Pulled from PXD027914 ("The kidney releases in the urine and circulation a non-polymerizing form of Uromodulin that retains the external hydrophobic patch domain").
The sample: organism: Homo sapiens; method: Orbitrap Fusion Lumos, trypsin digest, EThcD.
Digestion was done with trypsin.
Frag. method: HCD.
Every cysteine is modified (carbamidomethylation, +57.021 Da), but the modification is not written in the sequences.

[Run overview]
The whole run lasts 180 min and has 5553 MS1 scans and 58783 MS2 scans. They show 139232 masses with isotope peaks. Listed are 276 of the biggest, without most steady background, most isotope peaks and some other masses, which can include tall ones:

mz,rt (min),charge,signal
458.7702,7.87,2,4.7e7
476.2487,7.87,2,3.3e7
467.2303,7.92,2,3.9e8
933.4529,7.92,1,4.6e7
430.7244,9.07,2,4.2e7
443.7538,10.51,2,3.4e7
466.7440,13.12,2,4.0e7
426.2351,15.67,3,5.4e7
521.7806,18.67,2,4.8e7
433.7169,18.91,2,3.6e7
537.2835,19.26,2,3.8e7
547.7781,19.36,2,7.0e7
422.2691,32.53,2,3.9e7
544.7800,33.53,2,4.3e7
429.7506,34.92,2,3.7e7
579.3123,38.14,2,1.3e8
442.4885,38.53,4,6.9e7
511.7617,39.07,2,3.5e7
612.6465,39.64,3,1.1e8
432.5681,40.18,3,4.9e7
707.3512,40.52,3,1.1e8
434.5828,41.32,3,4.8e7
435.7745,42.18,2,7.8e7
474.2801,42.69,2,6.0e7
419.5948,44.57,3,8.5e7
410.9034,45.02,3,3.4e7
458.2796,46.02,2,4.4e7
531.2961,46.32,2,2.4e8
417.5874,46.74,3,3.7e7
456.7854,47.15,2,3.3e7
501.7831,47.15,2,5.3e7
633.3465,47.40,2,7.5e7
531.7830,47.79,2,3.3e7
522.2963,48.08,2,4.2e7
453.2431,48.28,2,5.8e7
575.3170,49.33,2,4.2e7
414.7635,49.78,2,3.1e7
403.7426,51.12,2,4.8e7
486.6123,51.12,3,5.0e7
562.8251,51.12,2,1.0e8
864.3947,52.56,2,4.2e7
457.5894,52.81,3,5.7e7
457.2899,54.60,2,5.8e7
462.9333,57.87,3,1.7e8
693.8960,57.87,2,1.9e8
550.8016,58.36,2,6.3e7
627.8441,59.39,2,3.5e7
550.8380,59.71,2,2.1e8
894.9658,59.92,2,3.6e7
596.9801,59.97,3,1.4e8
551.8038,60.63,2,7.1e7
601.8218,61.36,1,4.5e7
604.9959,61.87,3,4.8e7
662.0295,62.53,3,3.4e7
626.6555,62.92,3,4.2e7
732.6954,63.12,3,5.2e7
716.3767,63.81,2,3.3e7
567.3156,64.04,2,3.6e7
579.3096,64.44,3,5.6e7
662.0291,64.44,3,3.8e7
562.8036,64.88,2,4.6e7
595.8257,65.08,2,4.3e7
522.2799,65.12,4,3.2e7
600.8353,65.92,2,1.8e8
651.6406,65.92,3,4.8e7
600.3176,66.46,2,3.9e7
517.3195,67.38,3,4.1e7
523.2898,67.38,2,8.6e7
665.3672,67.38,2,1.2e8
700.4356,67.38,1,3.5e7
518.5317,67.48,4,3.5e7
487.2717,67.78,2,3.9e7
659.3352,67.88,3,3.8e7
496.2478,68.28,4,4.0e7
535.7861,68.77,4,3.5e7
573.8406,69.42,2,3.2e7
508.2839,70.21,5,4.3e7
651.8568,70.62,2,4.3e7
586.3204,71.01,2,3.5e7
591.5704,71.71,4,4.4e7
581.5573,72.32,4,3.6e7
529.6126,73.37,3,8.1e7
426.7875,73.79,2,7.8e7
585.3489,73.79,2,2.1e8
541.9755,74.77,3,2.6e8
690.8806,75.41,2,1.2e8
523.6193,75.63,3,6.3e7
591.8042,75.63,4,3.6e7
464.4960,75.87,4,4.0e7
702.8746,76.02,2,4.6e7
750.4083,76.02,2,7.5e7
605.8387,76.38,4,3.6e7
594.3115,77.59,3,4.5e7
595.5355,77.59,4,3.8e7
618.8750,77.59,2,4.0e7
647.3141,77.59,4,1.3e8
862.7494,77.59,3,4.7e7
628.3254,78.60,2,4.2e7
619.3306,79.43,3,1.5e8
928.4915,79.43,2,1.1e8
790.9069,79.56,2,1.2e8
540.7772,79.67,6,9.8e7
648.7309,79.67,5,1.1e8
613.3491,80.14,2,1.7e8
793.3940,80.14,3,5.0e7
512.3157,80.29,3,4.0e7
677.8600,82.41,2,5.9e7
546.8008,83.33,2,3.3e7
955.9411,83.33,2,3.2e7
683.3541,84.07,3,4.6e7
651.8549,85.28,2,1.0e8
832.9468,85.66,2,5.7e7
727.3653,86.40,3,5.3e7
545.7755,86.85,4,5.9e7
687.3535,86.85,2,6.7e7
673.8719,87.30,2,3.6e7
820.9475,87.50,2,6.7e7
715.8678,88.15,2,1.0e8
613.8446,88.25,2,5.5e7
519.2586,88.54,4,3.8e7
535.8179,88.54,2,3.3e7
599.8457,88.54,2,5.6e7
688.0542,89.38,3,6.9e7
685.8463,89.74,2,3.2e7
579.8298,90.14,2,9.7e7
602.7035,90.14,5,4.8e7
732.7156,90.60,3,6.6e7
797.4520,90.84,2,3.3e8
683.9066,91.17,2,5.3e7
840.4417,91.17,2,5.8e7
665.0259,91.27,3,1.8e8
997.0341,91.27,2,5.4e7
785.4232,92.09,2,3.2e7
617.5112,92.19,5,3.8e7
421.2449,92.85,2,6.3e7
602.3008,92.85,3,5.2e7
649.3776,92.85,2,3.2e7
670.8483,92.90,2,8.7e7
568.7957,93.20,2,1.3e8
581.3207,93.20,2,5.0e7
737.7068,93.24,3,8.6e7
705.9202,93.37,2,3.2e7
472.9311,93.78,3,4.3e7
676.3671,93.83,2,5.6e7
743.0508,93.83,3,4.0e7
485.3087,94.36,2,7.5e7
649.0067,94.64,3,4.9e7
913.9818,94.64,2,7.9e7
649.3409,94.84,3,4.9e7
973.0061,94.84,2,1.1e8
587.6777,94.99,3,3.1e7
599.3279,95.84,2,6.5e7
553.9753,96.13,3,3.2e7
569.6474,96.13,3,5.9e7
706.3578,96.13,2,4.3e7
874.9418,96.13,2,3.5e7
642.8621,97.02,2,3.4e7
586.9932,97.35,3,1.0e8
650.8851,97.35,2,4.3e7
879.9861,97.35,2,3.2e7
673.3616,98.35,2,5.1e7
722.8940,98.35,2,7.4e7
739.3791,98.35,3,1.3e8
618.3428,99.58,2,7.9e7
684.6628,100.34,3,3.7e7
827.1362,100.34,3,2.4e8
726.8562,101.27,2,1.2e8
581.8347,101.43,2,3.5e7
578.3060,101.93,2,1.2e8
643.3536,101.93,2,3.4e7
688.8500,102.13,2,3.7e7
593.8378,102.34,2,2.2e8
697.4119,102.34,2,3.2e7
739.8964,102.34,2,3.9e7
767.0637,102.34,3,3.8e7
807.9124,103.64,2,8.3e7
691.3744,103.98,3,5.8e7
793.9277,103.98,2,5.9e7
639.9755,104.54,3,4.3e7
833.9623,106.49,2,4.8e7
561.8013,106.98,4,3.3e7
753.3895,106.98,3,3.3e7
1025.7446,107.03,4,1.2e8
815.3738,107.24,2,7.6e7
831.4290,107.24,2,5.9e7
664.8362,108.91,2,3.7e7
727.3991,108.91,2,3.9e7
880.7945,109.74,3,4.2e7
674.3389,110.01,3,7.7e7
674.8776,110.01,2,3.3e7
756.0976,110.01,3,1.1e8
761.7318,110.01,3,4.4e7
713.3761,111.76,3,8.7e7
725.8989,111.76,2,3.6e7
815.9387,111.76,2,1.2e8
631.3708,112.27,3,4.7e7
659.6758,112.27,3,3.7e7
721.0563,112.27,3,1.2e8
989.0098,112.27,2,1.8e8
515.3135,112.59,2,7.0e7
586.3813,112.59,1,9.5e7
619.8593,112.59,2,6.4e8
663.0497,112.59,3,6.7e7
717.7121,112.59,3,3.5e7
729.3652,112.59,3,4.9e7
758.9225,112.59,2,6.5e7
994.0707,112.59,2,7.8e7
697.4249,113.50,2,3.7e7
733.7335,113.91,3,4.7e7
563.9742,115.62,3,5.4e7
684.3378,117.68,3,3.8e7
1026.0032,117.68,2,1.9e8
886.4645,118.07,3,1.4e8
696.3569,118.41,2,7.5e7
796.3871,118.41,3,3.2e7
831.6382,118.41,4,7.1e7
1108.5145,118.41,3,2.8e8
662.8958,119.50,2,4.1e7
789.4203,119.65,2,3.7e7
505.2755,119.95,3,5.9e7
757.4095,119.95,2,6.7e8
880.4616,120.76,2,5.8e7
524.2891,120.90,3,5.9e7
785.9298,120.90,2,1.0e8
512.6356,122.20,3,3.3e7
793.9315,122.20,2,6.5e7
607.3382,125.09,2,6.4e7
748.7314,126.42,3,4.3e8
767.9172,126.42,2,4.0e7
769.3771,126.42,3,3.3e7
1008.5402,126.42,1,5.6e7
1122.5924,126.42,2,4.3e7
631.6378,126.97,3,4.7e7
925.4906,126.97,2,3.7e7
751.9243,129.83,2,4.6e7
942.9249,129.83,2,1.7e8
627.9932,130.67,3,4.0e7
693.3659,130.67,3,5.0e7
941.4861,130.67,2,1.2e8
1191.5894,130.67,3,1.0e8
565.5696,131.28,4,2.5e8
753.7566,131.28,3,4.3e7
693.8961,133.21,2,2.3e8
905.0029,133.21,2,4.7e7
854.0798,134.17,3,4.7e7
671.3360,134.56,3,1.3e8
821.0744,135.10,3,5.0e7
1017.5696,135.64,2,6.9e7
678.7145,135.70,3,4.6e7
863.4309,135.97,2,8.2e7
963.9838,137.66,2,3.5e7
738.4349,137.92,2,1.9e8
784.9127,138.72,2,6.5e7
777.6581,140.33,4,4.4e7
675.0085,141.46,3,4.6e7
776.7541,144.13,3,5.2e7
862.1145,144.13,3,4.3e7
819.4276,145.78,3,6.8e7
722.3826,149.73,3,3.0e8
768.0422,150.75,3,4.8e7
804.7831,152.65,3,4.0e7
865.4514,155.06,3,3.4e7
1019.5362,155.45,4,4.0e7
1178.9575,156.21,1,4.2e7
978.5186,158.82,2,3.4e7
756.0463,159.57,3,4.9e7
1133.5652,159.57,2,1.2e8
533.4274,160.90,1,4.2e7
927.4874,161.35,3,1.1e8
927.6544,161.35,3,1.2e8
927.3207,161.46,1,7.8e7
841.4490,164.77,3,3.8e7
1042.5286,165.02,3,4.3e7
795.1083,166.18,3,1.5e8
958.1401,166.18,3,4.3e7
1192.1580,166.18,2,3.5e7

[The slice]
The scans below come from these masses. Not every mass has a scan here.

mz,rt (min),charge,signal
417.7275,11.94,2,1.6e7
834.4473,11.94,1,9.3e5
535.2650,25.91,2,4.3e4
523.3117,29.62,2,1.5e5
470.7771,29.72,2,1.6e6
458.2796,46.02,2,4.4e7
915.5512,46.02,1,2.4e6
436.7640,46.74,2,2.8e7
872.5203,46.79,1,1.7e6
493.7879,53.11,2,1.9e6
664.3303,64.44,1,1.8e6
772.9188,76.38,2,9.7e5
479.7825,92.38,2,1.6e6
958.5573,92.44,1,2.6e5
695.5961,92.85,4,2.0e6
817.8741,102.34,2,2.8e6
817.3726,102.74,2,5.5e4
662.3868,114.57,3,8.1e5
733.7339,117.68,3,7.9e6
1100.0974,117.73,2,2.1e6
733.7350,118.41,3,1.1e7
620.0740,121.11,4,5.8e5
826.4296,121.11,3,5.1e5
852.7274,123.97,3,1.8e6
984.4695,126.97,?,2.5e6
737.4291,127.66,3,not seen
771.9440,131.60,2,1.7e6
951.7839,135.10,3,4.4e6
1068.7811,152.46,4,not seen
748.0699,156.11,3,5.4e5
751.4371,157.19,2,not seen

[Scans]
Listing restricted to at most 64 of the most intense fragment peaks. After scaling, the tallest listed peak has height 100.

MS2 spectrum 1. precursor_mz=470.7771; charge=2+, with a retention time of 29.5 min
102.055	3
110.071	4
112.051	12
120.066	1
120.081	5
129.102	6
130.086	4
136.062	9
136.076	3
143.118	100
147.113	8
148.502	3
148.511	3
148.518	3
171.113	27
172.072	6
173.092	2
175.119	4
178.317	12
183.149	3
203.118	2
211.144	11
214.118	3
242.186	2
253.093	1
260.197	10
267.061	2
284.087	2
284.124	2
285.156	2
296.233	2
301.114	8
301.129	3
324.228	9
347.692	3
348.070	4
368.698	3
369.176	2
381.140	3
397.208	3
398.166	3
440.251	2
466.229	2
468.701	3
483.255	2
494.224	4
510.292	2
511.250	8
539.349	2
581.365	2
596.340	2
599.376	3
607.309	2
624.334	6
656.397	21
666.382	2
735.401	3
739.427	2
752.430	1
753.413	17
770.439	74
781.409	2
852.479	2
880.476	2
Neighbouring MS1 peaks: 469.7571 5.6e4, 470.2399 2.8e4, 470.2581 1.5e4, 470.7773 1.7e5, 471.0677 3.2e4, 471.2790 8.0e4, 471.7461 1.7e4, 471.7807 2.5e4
ID: AVNGEPLIK
Confidence in the match: favoured, 80%
Fragment matches: 147.113 [y1]; 260.197 [y2]; 599.376 [y5]; 656.397 [y6]; 770.439 [y7]; 171.113 [b2]; 285.156 [b3]; 129.102 [y1-H2O]; 130.086 [y1-NH3]; 242.186 [y2-H2O]; 581.365 [y5-H2O]; 752.430 [y7-H2O]; 753.413 [y7-NH3]; 852.479 [y8-NH3]; 143.118 [a2]; 172.072 [int NG]; 183.149 [int PL-CO]; 211.144 [int PL]; 214.118 [int VN]; 284.124 [int GEP]; 301.114 [int NGE]; 324.228 [int PLI]; 397.208 [int GEPL]; 398.166 [int NGEP]; 102.055 [imm. E]

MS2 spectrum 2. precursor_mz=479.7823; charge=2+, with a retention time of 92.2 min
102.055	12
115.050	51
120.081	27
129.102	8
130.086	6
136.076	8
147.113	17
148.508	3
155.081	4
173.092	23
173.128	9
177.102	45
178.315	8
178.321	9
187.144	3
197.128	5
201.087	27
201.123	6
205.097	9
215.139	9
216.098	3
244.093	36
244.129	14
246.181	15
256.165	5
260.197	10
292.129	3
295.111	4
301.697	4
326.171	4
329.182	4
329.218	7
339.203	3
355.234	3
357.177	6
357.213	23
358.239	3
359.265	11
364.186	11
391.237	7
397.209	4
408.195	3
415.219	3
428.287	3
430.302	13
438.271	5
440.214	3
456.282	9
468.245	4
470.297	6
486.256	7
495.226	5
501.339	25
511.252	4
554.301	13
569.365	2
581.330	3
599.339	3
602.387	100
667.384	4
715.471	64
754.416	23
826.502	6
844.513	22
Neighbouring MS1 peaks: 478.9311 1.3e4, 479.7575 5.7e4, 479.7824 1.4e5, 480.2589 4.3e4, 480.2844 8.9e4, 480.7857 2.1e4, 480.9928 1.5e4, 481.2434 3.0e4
ID: (+43.01)-AEITAALVK
Confidence in the match: probable, 85%
Fragment matches: 147.113 [y1]; 246.181 [y2]; 359.265 [y3]; 430.302 [y4]; 501.339 [y5]; 602.387 [y6]; 301.697 [y6^2]; 715.471 [y7]; 358.239 [y7^2]; 844.513 [y8]; 115.050 [b1]; 244.093 [b2]; 357.177 [b3]; 129.102 [y1-H2O]; 130.086 [y1-NH3]; 826.502 [y8-H2O]; 440.214 [b4-H2O]; 511.252 [b5-H2O]; 216.098 [a2]; 329.182 [a3]; 155.081 [int TA-H2O]; 173.092 [int TA]; 187.144 [int IT-CO]; 197.128 [int IT-H2O]; 215.139 [int IT]; 244.129 [int TAA]; 256.165 [int AAL]; 355.234 [int AALV]; 357.213 [int ITAA]; 415.219 [int EITA]; 102.055 [imm. E]

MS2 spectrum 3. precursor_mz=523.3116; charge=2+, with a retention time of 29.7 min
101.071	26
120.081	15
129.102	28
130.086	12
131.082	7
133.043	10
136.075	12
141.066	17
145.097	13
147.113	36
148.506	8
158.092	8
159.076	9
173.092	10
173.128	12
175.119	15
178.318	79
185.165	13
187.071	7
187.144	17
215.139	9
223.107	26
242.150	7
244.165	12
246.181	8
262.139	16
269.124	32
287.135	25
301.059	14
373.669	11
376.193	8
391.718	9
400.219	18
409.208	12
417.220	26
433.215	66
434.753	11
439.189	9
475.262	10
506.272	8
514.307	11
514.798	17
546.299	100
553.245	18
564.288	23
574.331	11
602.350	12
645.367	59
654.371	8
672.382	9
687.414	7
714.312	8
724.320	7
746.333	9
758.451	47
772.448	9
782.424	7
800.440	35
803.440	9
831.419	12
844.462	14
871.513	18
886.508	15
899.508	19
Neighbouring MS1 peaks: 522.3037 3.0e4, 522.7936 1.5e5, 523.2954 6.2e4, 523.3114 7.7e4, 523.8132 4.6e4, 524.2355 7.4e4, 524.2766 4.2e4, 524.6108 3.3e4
ID: RLPFGTQVK
Confidence in the match: favoured, 80%
Fragment matches: 147.113 [y1]; 246.181 [y2]; 672.382 [b6]; 800.440 [b7]; 899.508 [b8]; 129.102 [y1-H2O]; 130.086 [y1-NH3]; 654.371 [b6-H2O]; 782.424 [b7-H2O]; 391.718 [b7-H2O^2]; 772.448 [a7]; 871.513 [a8]; 514.798 [parent-NH3^2]; 101.071 [imm. Q]; 120.081 [imm. F]

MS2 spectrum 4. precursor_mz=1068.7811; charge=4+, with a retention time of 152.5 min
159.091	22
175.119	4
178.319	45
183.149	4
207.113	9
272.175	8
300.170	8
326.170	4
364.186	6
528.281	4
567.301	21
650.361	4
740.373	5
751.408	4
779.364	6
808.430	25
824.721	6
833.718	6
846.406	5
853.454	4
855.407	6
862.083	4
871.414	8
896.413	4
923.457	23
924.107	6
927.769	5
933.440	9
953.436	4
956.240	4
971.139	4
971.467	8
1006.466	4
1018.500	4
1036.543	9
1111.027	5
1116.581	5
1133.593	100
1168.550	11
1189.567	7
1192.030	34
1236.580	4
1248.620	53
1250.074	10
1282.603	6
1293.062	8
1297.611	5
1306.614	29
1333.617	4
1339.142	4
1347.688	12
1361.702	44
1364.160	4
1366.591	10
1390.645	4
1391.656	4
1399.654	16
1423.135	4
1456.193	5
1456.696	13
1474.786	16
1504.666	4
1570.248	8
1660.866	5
ID: AYPTHGILGEETGLHKGSGEGEDYLWIIDPLDGTTNFLR
Confidence in the match: probable, 90%
Fragment matches: 175.119 [y1]; 650.361 [y5]; 751.408 [y6]; 808.430 [y7]; 923.457 [y8]; 1036.543 [y9]; 1133.593 [y10]; 567.301 [y10^2]; 1248.620 [y11]; 1361.702 [y12]; 1474.786 [y13]; 1660.866 [y14]; 740.373 [b7]; 853.454 [b8]; 1111.027 [b22^2]; 779.364 [b23^3]; 1250.074 [b24^2]; 833.718 [b24^3]; 1306.614 [b25^2]; 871.414 [b25^3]; 1399.654 [b26^2]; 933.440 [b26^3]; 1456.193 [b27^2]; 971.139 [b27^3]; 1570.248 [b29^2]; 1297.611 [b25-H2O^2]; 1390.645 [b26-H2O^2]; 207.113 [a2]; 272.175 [int LW-CO]; 300.170 [int LW]; 326.170 [int IDP]; 528.281 [int WIID]; 159.091 [imm. W]; 971.467 [b27^3 M+1]; 1456.696 [b27^2 M+1]

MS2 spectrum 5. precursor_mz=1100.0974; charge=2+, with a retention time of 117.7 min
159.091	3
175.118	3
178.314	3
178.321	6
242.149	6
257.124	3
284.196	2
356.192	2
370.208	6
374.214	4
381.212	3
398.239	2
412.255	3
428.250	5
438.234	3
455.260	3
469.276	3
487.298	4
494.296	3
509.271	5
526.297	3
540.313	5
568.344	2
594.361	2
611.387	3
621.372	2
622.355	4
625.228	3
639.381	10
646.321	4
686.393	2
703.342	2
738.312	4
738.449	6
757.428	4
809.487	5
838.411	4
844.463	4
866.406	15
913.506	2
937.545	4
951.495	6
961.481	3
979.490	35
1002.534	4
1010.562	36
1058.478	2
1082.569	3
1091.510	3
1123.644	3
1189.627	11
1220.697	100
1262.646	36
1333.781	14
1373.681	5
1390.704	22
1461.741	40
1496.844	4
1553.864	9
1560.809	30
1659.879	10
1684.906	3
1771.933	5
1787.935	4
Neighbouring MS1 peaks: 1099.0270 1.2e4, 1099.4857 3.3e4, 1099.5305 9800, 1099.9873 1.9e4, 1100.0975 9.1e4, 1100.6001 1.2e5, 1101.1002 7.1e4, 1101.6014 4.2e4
ID: GILQQVVAQYPGTSAAQLAQR
Confidence in the match: secure, 99%
Fragment matches: 175.118 [y1]; 374.214 [y3]; 487.298 [y4]; 686.393 [y6]; 757.428 [y7]; 844.463 [y8]; 1002.534 [y10]; 1262.646 [y12]; 1390.704 [y13]; 1461.741 [y14]; 1560.809 [y15]; 1659.879 [y16]; 1787.935 [y17]; 284.196 [b3]; 412.255 [b4]; 540.313 [b5]; 639.381 [b6]; 738.449 [b7]; 809.487 [b8]; 937.545 [b9]; 1373.681 [y13-NH3]; 621.372 [b6-H2O]; 622.355 [b6-NH3]; 611.387 [a6]; 356.192 [int QQV]; 370.208 [int LQQ]; 398.239 [int QVVA]; 455.260 [int QQVV]; 469.276 [int LQQV]

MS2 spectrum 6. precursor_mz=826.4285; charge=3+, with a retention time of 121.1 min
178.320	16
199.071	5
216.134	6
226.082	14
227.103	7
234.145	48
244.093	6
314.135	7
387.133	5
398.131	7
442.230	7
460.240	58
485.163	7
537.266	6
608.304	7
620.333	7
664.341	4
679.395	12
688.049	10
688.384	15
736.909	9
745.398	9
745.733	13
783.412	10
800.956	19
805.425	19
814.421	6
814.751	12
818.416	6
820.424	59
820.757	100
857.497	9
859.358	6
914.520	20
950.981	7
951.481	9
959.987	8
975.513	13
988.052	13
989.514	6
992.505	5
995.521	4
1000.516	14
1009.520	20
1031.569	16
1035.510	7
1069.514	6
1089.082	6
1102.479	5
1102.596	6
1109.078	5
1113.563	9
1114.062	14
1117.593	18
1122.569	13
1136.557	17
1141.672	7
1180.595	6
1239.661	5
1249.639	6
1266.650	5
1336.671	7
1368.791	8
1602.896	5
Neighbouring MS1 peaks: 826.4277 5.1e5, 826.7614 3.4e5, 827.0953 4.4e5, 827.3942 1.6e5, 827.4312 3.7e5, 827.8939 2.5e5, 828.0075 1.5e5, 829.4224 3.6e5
ID: ENGDSFNIKDLLRPATFVPESK
Confidence in the match: secure, 99%
Fragment matches: 234.145 [y2]; 460.240 [y4]; 975.513 [y9]; 679.395 [y12^2]; 736.909 [y13^2]; 800.956 [y14^2]; 857.497 [y15^2]; 914.520 [y16^2]; 988.052 [y17^2]; 1031.569 [y18^2]; 1089.082 [y19^2]; 1117.593 [y20^2]; 745.398 [y20^3]; 783.412 [y21^3]; 244.093 [b2]; 959.987 [b17^2]; 1009.520 [b18^2]; 1122.569 [b20^2]; 216.134 [y2-H2O]; 442.230 [y4-H2O]; 1109.078 [y20-NH3^2]; 226.082 [b2-H2O]; 398.131 [b4-H2O]; 485.163 [b5-H2O]; 859.358 [b8-H2O]; 1102.479 [b10-H2O]; 950.981 [b17-H2O^2]; 951.481 [b17-NH3^2]; 1000.516 [b18-H2O^2]; 1113.563 [b20-H2O^2]; 1114.062 [b20-NH3^2]; 820.424 [parent-H2O^3]; 820.757 [parent-NH3^3]; 227.103 [int PE]; 314.135 [int PES]; 745.733 [y20^3 M+1]

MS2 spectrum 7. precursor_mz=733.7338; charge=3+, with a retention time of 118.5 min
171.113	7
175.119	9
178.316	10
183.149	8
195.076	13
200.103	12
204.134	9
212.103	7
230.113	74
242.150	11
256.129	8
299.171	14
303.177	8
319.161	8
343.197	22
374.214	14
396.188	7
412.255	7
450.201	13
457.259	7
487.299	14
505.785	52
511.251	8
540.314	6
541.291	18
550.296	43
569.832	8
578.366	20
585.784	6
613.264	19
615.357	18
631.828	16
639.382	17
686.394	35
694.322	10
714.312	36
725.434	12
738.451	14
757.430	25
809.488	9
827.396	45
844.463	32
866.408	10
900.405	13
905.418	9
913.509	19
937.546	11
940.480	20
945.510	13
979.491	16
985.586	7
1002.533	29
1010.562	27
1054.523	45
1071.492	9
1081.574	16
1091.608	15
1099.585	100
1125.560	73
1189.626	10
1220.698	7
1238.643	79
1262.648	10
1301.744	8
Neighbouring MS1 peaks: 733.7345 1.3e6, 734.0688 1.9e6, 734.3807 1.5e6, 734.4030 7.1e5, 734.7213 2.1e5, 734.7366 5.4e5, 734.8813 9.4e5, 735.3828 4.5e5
Same neutral mass as scan 5, at another charge. Recurring here: scan 5's y1, y3, y4, y6, y7, y8, y10 and y12.
ID: GILQQVVAQYPGTSAAQLAQR
Confidence in the match: secure, 99%
Fragment matches: 175.119 [y1]; 303.177 [y2]; 374.214 [y3]; 487.299 [y4]; 615.357 [y5]; 686.394 [y6]; 757.430 [y7]; 844.463 [y8]; 945.510 [y9]; 1002.533 [y10]; 1099.585 [y11]; 550.296 [y11^2]; 1262.648 [y12]; 631.828 [y12^2]; 171.113 [b2]; 412.255 [b4]; 540.314 [b5]; 639.382 [b6]; 738.451 [b7]; 809.488 [b8]; 937.546 [b9]; 1081.574 [y11-H2O]; 541.291 [y11-H2O^2]; 256.129 [int PGT]; 299.171 [int VAQ]
Further peaks fit a co-eluting peptide: TQLANLLTYMDGK/2 at m/z 734.38, with 204.134 [y2]; 230.113 [b2]; 319.161 [y3]; 343.197 [b3]; 450.201 [y4]; 613.264 [y5]; 714.312 [y6]; 827.396 [y7]; 940.480 [y8]; 1054.523 [y9]; 1125.560 [y10]; 1238.643 [y11]

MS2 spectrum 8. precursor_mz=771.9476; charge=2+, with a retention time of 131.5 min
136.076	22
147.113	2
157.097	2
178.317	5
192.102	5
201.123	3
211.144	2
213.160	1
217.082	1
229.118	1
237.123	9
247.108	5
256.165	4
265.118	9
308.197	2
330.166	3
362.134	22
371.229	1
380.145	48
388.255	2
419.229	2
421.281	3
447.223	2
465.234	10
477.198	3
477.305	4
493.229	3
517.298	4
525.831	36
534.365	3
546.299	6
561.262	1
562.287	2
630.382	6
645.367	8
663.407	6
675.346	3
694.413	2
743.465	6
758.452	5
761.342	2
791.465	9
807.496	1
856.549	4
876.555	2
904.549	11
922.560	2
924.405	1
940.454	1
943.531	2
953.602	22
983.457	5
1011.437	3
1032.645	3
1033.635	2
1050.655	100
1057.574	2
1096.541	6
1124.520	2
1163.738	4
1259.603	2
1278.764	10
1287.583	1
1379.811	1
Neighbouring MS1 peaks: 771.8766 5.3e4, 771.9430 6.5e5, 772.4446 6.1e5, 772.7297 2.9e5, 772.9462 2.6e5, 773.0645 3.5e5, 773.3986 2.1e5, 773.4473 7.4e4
ID: YTDLPPLLLEQIK
Confidence in the match: probable, 90%
Fragment matches: 147.113 [y1]; 388.255 [y3]; 517.298 [y4]; 630.382 [y5]; 743.465 [y6]; 856.549 [y7]; 953.602 [y8]; 477.305 [y8^2]; 1050.655 [y9]; 525.831 [y9^2]; 1163.738 [y10]; 1278.764 [y11]; 1379.811 [y12]; 265.118 [b2]; 380.145 [b3]; 493.229 [b4]; 371.229 [y3-NH3]; 1032.645 [y9-H2O]; 1033.635 [y9-NH3]; 247.108 [b2-H2O]; 362.134 [b3-H2O]; 237.123 [a2]; 465.234 [a4]; 201.123 [int DL-CO]; 211.144 [int LP]; 217.082 [int TD]; 229.118 [int DL]; 308.197 [int LPP]; 330.166 [int TDL]; 421.281 [int LPPL]; 534.365 [int PPLLL]; 663.407 [int PPLLLE]; 694.413 [int PLLLEQ]; 136.076 [imm. Y]

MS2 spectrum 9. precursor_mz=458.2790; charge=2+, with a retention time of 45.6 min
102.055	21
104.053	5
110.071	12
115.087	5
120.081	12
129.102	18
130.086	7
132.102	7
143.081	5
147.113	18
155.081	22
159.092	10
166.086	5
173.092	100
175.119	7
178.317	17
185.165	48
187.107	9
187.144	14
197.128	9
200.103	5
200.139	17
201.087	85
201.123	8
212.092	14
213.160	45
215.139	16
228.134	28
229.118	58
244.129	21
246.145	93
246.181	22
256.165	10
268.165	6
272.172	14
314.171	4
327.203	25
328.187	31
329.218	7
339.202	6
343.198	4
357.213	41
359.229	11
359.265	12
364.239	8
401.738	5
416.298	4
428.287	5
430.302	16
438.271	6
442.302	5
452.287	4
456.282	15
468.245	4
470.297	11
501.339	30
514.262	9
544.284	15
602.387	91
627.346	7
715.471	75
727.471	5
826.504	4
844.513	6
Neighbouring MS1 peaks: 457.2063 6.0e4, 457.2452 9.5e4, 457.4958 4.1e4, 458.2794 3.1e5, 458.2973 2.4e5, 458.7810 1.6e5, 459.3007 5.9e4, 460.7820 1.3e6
Against scan 2, this peptide measures about 43.01 Da lighter. Recurring here: scan 2's y1, y2, y3, y4, y5, y6, y7 and y8. Moved by the same mass: scan 2's b2 to 201.087, b3 to 314.171.
ID: AEITAALVK
Confidence in the match: secure, 99%
Fragment matches: 147.113 [y1]; 246.181 [y2]; 359.265 [y3]; 430.302 [y4]; 501.339 [y5]; 602.387 [y6]; 715.471 [y7]; 844.513 [y8]; 201.087 [b2]; 314.171 [b3]; 129.102 [y1-H2O]; 130.086 [y1-NH3]; 826.504 [y8-H2O]; 468.245 [b5-H2O]; 173.092 [a2]; 244.129 [int TAA]; 256.165 [int AAL]; 357.213 [int ITAA]; 102.055 [imm. E]

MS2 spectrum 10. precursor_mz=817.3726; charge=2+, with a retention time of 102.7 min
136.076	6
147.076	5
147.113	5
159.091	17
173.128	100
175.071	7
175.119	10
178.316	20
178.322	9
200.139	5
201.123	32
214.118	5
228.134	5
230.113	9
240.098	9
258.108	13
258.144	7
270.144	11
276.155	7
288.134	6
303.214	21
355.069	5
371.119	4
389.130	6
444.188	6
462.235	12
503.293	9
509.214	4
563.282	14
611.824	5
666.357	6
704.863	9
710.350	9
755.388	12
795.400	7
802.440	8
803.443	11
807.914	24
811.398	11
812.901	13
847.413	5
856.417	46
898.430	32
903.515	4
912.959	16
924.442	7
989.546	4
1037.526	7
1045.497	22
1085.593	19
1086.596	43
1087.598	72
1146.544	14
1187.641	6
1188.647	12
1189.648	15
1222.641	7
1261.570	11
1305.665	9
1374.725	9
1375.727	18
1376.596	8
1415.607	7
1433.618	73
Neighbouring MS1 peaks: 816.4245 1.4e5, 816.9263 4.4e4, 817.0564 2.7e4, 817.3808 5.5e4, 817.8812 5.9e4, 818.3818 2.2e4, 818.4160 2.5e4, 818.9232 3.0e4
ID: TVGDDTFSTFTWEK
Confidence in the match: secure, 99%
Fragment matches: 147.113 [y1]; 276.155 [y2]; 462.235 [y3]; 563.282 [y4]; 710.350 [y5]; 811.398 [y6]; 898.430 [y7]; 1045.497 [y8]; 1146.544 [y9]; 1261.570 [y10]; 1376.596 [y11]; 1433.618 [y12]; 201.123 [b2]; 258.144 [b3]; 1415.607 [y12-H2O]; 173.128 [a2]; 288.134 [int TW]; 389.130 [int GDDT]; 159.091 [imm. W]

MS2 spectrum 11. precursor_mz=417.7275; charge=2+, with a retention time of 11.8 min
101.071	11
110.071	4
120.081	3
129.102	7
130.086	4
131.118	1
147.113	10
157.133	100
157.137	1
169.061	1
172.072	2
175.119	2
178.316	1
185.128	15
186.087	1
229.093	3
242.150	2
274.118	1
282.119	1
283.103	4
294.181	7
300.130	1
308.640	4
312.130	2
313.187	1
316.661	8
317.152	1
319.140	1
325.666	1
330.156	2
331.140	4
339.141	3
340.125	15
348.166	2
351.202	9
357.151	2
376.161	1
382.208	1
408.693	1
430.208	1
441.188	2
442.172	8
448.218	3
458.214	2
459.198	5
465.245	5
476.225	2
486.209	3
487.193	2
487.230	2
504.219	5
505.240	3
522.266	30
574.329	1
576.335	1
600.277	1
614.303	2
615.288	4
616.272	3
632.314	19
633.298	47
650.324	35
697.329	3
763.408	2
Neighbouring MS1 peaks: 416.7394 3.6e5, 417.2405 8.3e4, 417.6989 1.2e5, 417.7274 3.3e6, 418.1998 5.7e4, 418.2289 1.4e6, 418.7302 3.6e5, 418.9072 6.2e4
ID: AIQGNGFK
Confidence in the match: secure, 99%
Fragment matches: 147.113 [y1]; 294.181 [y2]; 351.202 [y3]; 465.245 [y4]; 522.266 [y5]; 650.324 [y6]; 325.666 [y6^2]; 763.408 [y7]; 382.208 [y7^2]; 185.128 [b2]; 313.187 [b3]; 129.102 [y1-H2O]; 130.086 [y1-NH3]; 448.218 [y4-NH3]; 505.240 [y5-NH3]; 633.298 [y6-NH3]; 317.152 [y6-NH3^2]; 157.133 [a2]; 172.072 [int GN]; 186.087 [int QG]; 229.093 [int GNG]; 242.150 [int IQ]; 300.130 [int QGN]; 319.140 [int NGF]; 357.151 [int QGNG]; 376.161 [int GNGF]; 101.071 [imm. Q]; 120.081 [imm. F]

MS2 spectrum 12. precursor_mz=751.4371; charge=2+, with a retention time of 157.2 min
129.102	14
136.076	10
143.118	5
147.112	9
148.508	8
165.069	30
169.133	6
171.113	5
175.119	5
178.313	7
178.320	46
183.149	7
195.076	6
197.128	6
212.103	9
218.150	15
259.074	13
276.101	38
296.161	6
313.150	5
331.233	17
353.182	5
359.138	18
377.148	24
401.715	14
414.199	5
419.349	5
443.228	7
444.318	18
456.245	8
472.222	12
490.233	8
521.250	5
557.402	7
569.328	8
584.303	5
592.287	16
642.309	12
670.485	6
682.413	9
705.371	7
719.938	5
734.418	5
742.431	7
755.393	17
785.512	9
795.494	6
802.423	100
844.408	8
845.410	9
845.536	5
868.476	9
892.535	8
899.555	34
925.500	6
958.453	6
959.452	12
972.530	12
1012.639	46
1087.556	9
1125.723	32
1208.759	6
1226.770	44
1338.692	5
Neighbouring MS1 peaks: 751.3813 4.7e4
ID: M(+15.99)QTLLNDLLLLAK
Confidence in the match: secure, 99%
Fragment matches: 147.112 [y1]; 218.150 [y2]; 331.233 [y3]; 444.318 [y4]; 557.402 [y5]; 670.485 [y6]; 785.512 [y7]; 899.555 [y8]; 1012.639 [y9]; 1125.723 [y10]; 1226.770 [y11]; 276.101 [b2]; 377.148 [b3]; 490.233 [b4]; 129.102 [y1-H2O]; 1208.759 [y11-H2O]; 212.103 [b2-CH4SO]; 259.074 [b2-NH3]; 313.150 [b3-CH4SO]; 359.138 [b3-H2O]; 472.222 [b4-H2O]; 742.431 [parent-H2O^2]; 456.245 [int LLND]

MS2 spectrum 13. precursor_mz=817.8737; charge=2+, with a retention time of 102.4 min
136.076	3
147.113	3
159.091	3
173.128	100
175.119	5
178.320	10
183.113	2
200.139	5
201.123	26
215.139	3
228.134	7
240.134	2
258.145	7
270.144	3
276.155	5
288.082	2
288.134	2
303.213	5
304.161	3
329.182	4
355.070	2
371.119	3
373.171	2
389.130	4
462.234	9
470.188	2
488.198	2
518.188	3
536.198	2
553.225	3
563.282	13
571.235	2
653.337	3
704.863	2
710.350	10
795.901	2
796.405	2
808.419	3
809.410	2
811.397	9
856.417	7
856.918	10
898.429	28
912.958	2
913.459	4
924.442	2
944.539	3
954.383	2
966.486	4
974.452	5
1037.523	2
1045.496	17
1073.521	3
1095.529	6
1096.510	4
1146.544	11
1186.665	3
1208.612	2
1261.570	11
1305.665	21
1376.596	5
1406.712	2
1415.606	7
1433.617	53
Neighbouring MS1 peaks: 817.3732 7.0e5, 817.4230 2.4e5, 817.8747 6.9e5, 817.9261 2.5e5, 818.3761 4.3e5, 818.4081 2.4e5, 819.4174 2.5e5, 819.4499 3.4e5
ID: TVGDDTFSTFTWEK selected as M+1
Confidence in the match: secure, 99%
Fragment matches: 147.113 [y1]; 276.155 [y2]; 462.234 [y3]; 563.282 [y4]; 710.350 [y5]; 811.397 [y6]; 898.429 [y7]; 1045.496 [y8]; 1146.544 [y9]; 1261.570 [y10]; 1376.596 [y11]; 1433.617 [y12]; 201.123 [b2]; 258.145 [b3]; 373.171 [b4]; 488.198 [b5]; 1415.606 [y12-H2O]; 183.113 [b2-H2O]; 240.134 [b3-H2O]; 470.188 [b5-H2O]; 571.235 [b6-H2O]; 173.128 [a2]; 288.082 [int GDD]; 288.134 [int TW]; 389.130 [int GDDT]; 159.091 [imm. W]

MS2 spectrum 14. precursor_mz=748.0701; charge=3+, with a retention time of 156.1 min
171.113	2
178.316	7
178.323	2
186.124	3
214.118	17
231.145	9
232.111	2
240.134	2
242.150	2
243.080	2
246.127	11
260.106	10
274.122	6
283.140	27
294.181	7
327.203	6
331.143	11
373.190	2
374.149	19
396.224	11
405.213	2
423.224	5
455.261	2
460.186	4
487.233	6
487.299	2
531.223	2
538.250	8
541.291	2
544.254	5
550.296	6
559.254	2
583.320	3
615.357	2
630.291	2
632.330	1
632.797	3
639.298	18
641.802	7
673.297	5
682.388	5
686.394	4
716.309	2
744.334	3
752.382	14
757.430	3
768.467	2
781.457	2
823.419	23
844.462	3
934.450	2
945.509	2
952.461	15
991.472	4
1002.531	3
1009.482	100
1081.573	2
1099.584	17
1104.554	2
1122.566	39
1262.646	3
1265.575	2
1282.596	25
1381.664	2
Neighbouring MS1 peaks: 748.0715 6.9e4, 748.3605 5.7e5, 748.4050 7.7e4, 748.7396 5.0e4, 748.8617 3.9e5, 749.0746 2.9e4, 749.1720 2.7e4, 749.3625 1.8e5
Relative to scan 5, this peptide measures about 43.01 Da heavier. Recurring here: scan 5's y4, y6, y7, y8, y10 and y12. Shifted by that mass: scan 5's b3 to 327.203, b4 to 455.261, b5 to 583.320, b6 to 682.388, b7 to 781.457.
ID: (+43.01)-GILQQVVAQYPGTSAAQLAQR
Confidence in the match: probable, 90%
Fragment matches: 487.299 [y4]; 615.357 [y5]; 686.394 [y6]; 757.430 [y7]; 844.462 [y8]; 945.509 [y9]; 1002.531 [y10]; 1099.584 [y11]; 550.296 [y11^2]; 1262.646 [y12]; 214.118 [b2]; 327.203 [b3]; 455.261 [b4]; 583.320 [b5]; 682.388 [b6]; 781.457 [b7]; 1081.573 [y11-H2O]; 541.291 [y11-H2O^2]; 186.124 [a2]

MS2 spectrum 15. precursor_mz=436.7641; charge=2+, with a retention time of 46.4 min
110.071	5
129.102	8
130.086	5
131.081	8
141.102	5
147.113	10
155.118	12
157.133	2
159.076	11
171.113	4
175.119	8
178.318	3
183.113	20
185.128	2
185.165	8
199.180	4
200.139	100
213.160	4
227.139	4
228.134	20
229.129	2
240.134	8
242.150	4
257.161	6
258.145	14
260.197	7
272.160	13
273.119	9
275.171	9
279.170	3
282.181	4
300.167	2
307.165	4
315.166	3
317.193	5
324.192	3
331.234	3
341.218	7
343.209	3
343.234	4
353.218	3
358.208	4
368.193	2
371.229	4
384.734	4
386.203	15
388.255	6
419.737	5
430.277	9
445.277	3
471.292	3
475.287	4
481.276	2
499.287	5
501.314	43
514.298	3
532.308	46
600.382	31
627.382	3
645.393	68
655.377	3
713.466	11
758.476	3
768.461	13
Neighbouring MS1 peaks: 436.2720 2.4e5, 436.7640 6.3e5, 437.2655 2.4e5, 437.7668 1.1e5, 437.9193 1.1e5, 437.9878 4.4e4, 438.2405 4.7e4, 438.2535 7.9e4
ID: NLLGSLQK
Confidence in the match: probable, 90%
Fragment matches: 147.113 [y1]; 275.171 [y2]; 388.255 [y3]; 475.287 [y4]; 532.308 [y5]; 645.393 [y6]; 758.476 [y7]; 228.134 [b2]; 341.218 [b3]; 129.102 [y1-H2O]; 130.086 [y1-NH3]; 257.161 [y2-H2O]; 258.145 [y2-NH3]; 371.229 [y3-NH3]; 514.298 [y5-H2O]; 627.382 [y6-H2O]; 324.192 [b3-NH3]; 200.139 [a2]; 171.113 [int LG]; 242.150 [int LQ]; 386.203 [int GSLQ]
Further peaks fit a co-eluting peptide: SALVALAAR/2 at m/z 436.27, with 159.076 [b2]; 175.119 [y1]; 272.160 [b3]; 317.193 [y3]; 430.277 [y4]; 501.314 [y5]; 600.382 [y6]; 713.466 [y7]

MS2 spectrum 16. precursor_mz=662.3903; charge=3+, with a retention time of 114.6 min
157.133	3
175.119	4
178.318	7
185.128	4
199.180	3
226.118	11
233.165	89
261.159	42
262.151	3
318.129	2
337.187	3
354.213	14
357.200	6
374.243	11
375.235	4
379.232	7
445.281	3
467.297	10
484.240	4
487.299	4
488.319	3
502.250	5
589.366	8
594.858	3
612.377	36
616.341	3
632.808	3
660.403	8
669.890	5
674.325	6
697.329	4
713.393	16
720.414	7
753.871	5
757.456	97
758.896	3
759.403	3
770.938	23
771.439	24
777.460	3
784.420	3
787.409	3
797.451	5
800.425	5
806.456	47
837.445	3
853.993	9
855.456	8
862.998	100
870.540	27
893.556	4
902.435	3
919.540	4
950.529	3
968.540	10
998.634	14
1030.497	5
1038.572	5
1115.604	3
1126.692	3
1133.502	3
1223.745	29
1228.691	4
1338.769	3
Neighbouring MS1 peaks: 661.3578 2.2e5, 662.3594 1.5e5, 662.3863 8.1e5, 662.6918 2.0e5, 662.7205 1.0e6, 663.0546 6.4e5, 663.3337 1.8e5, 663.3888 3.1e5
ID: FILATTDPQKLPATILSR
Confidence in the match: probable, 90%
Fragment matches: 175.119 [y1]; 262.151 [y2]; 375.235 [y3]; 488.319 [y4]; 589.366 [y5]; 660.403 [y6]; 757.456 [y7]; 379.232 [y7^2]; 870.540 [y8]; 998.634 [y9]; 1126.692 [y10]; 1223.745 [y11]; 612.377 [y11^2]; 1338.769 [y12]; 669.890 [y12^2]; 720.414 [y13^2]; 770.938 [y14^2]; 806.456 [y15^2]; 862.998 [y16^2]; 919.540 [y17^2]; 261.159 [b2]; 374.243 [b3]; 445.281 [b4]; 1115.604 [b10]; 1228.691 [b11]; 797.451 [b15-NH3^2]; 853.993 [b16-NH3^2]; 233.165 [a2]; 157.133 [int LA-CO]; 185.128 [int LA]; 226.118 [int PQ]; 318.129 [int TTD]; 354.213 [int PQK]; 467.297 [int PQKL]; 771.439 [y14^2 M+1]

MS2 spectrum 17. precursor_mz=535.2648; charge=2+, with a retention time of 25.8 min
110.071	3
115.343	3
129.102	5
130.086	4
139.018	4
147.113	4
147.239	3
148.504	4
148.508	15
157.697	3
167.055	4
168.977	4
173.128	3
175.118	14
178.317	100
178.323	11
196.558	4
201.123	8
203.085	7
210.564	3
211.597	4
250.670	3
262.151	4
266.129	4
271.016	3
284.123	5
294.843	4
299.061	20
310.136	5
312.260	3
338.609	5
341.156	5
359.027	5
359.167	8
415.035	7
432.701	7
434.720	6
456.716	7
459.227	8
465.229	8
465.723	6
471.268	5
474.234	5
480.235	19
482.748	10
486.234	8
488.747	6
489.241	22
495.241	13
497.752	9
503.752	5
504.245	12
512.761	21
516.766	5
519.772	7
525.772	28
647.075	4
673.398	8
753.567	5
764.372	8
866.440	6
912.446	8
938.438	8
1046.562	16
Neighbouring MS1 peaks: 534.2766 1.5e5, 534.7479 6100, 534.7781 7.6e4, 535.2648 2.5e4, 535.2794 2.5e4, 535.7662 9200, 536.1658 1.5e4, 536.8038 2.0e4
ID: unidentified

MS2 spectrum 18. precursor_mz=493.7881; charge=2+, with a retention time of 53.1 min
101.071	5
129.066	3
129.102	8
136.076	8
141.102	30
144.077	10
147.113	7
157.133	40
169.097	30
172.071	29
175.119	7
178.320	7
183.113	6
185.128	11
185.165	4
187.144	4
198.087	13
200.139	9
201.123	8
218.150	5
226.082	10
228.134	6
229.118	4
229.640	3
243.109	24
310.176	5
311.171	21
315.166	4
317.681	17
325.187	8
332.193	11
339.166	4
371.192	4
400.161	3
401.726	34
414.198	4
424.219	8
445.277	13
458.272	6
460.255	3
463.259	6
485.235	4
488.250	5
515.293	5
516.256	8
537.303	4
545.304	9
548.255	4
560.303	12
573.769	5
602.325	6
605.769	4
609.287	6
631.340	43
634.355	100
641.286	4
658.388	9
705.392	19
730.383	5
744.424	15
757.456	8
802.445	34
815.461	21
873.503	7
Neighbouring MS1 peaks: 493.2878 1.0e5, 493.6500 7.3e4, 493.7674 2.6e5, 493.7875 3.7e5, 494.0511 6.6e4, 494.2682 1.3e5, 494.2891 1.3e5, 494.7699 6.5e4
ID: AIPAPLNYK
Confidence in the match: secure, 99%
Fragment matches: 147.113 [y1]; 310.176 [y2]; 424.219 [y3]; 537.303 [y4]; 634.355 [y5]; 317.681 [y5^2]; 705.392 [y6]; 802.445 [y7]; 401.726 [y7^2]; 458.272 [y8^2]; 185.128 [b2]; 129.102 [y1-H2O]; 157.133 [a2]; 325.187 [int PLN]; 488.250 [int PLNY]; 136.076 [imm. Y]

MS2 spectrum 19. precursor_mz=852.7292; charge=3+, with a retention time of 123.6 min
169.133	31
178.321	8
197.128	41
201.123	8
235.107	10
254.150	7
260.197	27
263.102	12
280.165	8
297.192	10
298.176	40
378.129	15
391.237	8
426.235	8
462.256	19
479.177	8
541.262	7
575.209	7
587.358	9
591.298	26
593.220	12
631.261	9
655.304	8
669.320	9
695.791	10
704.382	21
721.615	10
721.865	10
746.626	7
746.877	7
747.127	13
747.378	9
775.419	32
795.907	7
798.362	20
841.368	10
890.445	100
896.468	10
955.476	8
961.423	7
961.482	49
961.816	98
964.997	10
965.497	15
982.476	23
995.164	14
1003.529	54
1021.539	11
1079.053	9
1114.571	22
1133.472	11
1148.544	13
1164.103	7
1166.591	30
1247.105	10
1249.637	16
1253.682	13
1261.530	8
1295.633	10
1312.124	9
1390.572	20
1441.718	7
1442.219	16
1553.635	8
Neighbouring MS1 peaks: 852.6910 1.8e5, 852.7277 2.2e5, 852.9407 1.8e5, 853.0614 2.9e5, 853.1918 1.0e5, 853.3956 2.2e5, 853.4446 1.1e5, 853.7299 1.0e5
ID: FDDTNPAKEDQEYIDAIESDIK
Confidence in the match: probable, 95%
Fragment matches: 260.197 [y2]; 462.256 [y4]; 591.298 [y5]; 704.382 [y6]; 775.419 [y7]; 890.445 [y8]; 1003.529 [y9]; 1166.591 [y10]; 1295.633 [y11]; 982.476 [y17^2]; 263.102 [b2]; 378.129 [b3]; 479.177 [b4]; 593.220 [b5]; 1133.472 [b10]; 1261.530 [b11]; 1390.572 [b12]; 695.791 [b12^2]; 1553.635 [b13]; 575.209 [b5-H2O]; 235.107 [a2]; 297.192 [int PAK]; 426.235 [int PAKE]; 541.262 [int PAKED]; 669.320 [int PAKEDQ]

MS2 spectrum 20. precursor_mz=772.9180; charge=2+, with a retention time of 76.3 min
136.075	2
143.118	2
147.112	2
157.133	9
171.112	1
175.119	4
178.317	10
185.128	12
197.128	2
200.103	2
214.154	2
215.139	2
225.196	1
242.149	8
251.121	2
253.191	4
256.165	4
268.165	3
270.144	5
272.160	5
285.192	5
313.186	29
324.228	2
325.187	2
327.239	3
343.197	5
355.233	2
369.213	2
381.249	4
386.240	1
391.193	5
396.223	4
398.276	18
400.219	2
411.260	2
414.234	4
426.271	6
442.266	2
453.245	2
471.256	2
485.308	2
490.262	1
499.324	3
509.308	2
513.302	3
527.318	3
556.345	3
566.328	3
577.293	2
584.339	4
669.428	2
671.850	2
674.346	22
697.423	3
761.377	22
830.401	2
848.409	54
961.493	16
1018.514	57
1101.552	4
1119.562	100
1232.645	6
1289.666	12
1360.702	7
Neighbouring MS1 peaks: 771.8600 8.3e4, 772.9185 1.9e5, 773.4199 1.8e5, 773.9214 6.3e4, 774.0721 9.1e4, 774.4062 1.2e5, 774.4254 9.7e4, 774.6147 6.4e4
ID: ALAGITGLSSPSVSER
Confidence in the match: secure, 99%
Fragment matches: 175.119 [y1]; 391.193 [y3]; 490.262 [y4]; 577.293 [y5]; 674.346 [y6]; 761.377 [y7]; 848.409 [y8]; 961.493 [y9]; 1018.514 [y10]; 1119.562 [y11]; 1232.645 [y12]; 1289.666 [y13]; 1360.702 [y14]; 185.128 [b2]; 256.165 [b3]; 313.186 [b4]; 426.271 [b5]; 527.318 [b6]; 584.339 [b7]; 697.423 [b8]; 830.401 [y8-H2O]; 1101.552 [y11-H2O]; 671.850 [y14-H2O^2]; 509.308 [b6-H2O]; 566.328 [b7-H2O]; 157.133 [a2]; 285.192 [a4]; 398.276 [a5]; 499.324 [a6]; 556.345 [a7]; 669.428 [a8]; 143.118 [int GI-CO]; 171.112 [int GI]; 197.128 [int IT-H2O]; 215.139 [int IT]; 242.149 [int LAG]; 272.160 [int GIT]; 343.197 [int AGIT]; 355.233 [int LAGI]

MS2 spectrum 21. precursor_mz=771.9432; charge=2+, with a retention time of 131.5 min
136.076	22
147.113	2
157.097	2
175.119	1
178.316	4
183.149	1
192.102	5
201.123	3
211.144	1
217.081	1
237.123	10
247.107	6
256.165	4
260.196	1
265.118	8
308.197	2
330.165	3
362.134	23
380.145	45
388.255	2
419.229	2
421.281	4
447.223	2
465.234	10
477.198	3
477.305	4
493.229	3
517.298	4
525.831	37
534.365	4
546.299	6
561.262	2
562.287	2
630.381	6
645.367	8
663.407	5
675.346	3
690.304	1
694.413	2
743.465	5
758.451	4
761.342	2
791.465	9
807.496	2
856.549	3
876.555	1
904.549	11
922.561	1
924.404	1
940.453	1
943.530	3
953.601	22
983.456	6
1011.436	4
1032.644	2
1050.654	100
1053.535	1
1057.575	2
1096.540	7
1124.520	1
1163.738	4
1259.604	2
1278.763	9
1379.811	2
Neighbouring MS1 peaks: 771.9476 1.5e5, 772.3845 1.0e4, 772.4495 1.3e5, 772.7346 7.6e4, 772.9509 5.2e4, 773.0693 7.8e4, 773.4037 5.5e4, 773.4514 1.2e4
The same precursor as scan 8 and at about the same time. The peaks in common include scan 8's y7, y8, y8^2, y9, y9^2, y10, y11 and y12.
ID: YTDLPPLLLEQIK
Confidence in the match: secure, 99%
Fragment matches: 147.113 [y1]; 260.196 [y2]; 388.255 [y3]; 517.298 [y4]; 630.381 [y5]; 743.465 [y6]; 856.549 [y7]; 953.601 [y8]; 477.305 [y8^2]; 1050.654 [y9]; 525.831 [y9^2]; 1163.738 [y10]; 1278.763 [y11]; 1379.811 [y12]; 265.118 [b2]; 380.145 [b3]; 493.229 [b4]; 1032.644 [y9-H2O]; 247.107 [b2-H2O]; 362.134 [b3-H2O]; 237.123 [a2]; 465.234 [a4]; 183.149 [int LP-CO]; 211.144 [int LP]; 217.081 [int TD]; 308.197 [int LPP]; 330.165 [int TDL]; 421.281 [int LPPL]; 534.365 [int PPLLL]; 663.407 [int PPLLLE]; 694.413 [int PLLLEQ]; 136.076 [imm. Y]

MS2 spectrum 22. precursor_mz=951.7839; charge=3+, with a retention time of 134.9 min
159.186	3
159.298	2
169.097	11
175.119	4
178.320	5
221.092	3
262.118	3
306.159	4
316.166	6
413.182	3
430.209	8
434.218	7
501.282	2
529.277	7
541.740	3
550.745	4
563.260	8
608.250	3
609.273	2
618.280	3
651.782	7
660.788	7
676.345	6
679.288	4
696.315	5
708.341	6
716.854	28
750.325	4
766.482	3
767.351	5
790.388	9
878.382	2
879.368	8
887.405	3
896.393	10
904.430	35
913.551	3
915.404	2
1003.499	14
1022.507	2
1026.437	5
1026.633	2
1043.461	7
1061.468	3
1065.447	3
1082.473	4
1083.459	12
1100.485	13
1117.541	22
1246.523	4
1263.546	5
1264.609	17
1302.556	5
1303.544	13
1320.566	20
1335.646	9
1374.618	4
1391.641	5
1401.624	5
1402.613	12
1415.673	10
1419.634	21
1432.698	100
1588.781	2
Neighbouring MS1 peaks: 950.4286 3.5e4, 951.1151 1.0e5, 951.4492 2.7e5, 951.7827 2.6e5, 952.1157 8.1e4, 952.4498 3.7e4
ID: unknown
Seems to contain ions of: QMLDHAAEFGYGVPAFNVNNLEQMR/3 at m/z 951.12, with 175.119 [y1]; 306.159 [y2]; 434.218 [y3]; 563.260 [y4]; 676.345 [y5]; 696.315 [b6]; 767.351 [b7]; 790.388 [y6]; 896.393 [b8]; 904.430 [y7]; 1003.499 [y8]; 1043.461 [b9]; 1100.485 [b10]; 1117.541 [y9]; 1263.546 [b11]; 1264.609 [y10]; 1320.566 [b12]; 1335.646 [y11]; 1419.634 [b13]; 1432.698 [y12]; 1588.781 [y14]

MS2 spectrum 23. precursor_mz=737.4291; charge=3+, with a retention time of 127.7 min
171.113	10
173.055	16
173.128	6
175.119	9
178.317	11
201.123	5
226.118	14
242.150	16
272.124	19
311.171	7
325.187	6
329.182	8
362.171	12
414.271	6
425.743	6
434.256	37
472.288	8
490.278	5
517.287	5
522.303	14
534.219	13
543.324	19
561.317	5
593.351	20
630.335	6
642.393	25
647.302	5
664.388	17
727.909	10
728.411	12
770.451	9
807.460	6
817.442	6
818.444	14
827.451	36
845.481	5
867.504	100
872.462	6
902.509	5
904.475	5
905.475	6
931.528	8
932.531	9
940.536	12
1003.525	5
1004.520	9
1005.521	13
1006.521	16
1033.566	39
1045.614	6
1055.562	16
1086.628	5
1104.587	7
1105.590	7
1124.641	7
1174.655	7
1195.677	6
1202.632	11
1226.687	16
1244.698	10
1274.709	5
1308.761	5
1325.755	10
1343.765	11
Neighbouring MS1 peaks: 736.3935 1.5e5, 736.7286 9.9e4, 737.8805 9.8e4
ID: GLAIELPHALAGTVPQVASPIR
Confidence in the match: secure, 99%
Fragment matches: 175.119 [y1]; 472.288 [y4]; 543.324 [y5]; 642.393 [y6]; 770.451 [y7]; 867.504 [y8]; 434.256 [y8^2]; 1124.641 [y11]; 1195.677 [y12]; 1308.761 [y13]; 807.460 [y16^2]; 171.113 [b2]; 242.150 [b3]; 902.509 [b9]; 1086.628 [b11]; 1244.698 [b13]; 1343.765 [b14]; 425.743 [y8-NH3^2]; 1226.687 [b13-H2O]; 1325.755 [b14-H2O]; 173.128 [int TV-CO]; 201.123 [int TV]; 226.118 [int PQ]; 325.187 [int VPQ]; 329.182 [int AGTV]
Further peaks fit a co-eluting peptide: HTAVIPIAGDQVTNDIAMALR/3 at m/z 736.06, with 490.278 [y4]; 522.303 [b5]; 561.317 [y5]; 1004.520 [y9]

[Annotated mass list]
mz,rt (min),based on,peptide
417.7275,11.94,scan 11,AIQGNGFK
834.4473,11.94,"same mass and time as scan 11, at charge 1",AIQGNGFK
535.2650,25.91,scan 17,unlabelled
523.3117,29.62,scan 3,RLPFGTQVK (uncertain)
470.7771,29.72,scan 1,AVNGEPLIK (uncertain)
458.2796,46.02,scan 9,AEITAALVK
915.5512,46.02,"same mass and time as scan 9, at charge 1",AEITAALVK
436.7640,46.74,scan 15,NLLGSLQK
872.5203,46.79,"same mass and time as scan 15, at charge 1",NLLGSLQK
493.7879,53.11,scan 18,AIPAPLNYK
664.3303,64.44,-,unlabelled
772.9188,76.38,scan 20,ALAGITGLSSPSVSER
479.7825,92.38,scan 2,(+43.01)-AEITAALVK
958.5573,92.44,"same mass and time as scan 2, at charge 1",(+43.01)-AEITAALVK
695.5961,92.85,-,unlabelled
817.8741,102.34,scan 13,TVGDDTFSTFTWEK selected as M+1
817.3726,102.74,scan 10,TVGDDTFSTFTWEK
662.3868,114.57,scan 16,FILATTDPQKLPATILSR
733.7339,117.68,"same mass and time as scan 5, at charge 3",GILQQVVAQYPGTSAAQLAQR
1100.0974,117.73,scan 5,GILQQVVAQYPGTSAAQLAQR
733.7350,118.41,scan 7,GILQQVVAQYPGTSAAQLAQR
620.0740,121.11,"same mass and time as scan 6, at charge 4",ENGDSFNIKDLLRPATFVPESK
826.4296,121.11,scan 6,ENGDSFNIKDLLRPATFVPESK
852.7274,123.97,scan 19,FDDTNPAKEDQEYIDAIESDIK
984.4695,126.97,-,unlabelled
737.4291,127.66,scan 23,GLAIELPHALAGTVPQVASPIR
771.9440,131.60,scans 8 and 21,YTDLPPLLLEQIK
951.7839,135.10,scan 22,unlabelled
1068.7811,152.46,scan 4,AYPTHGILGEETGLHKGSGEGEDYLWIIDPLDGTTNFLR
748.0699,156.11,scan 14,(+43.01)-GILQQVVAQYPGTSAAQLAQR
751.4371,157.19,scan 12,M(+15.99)QTLLNDLLLLAK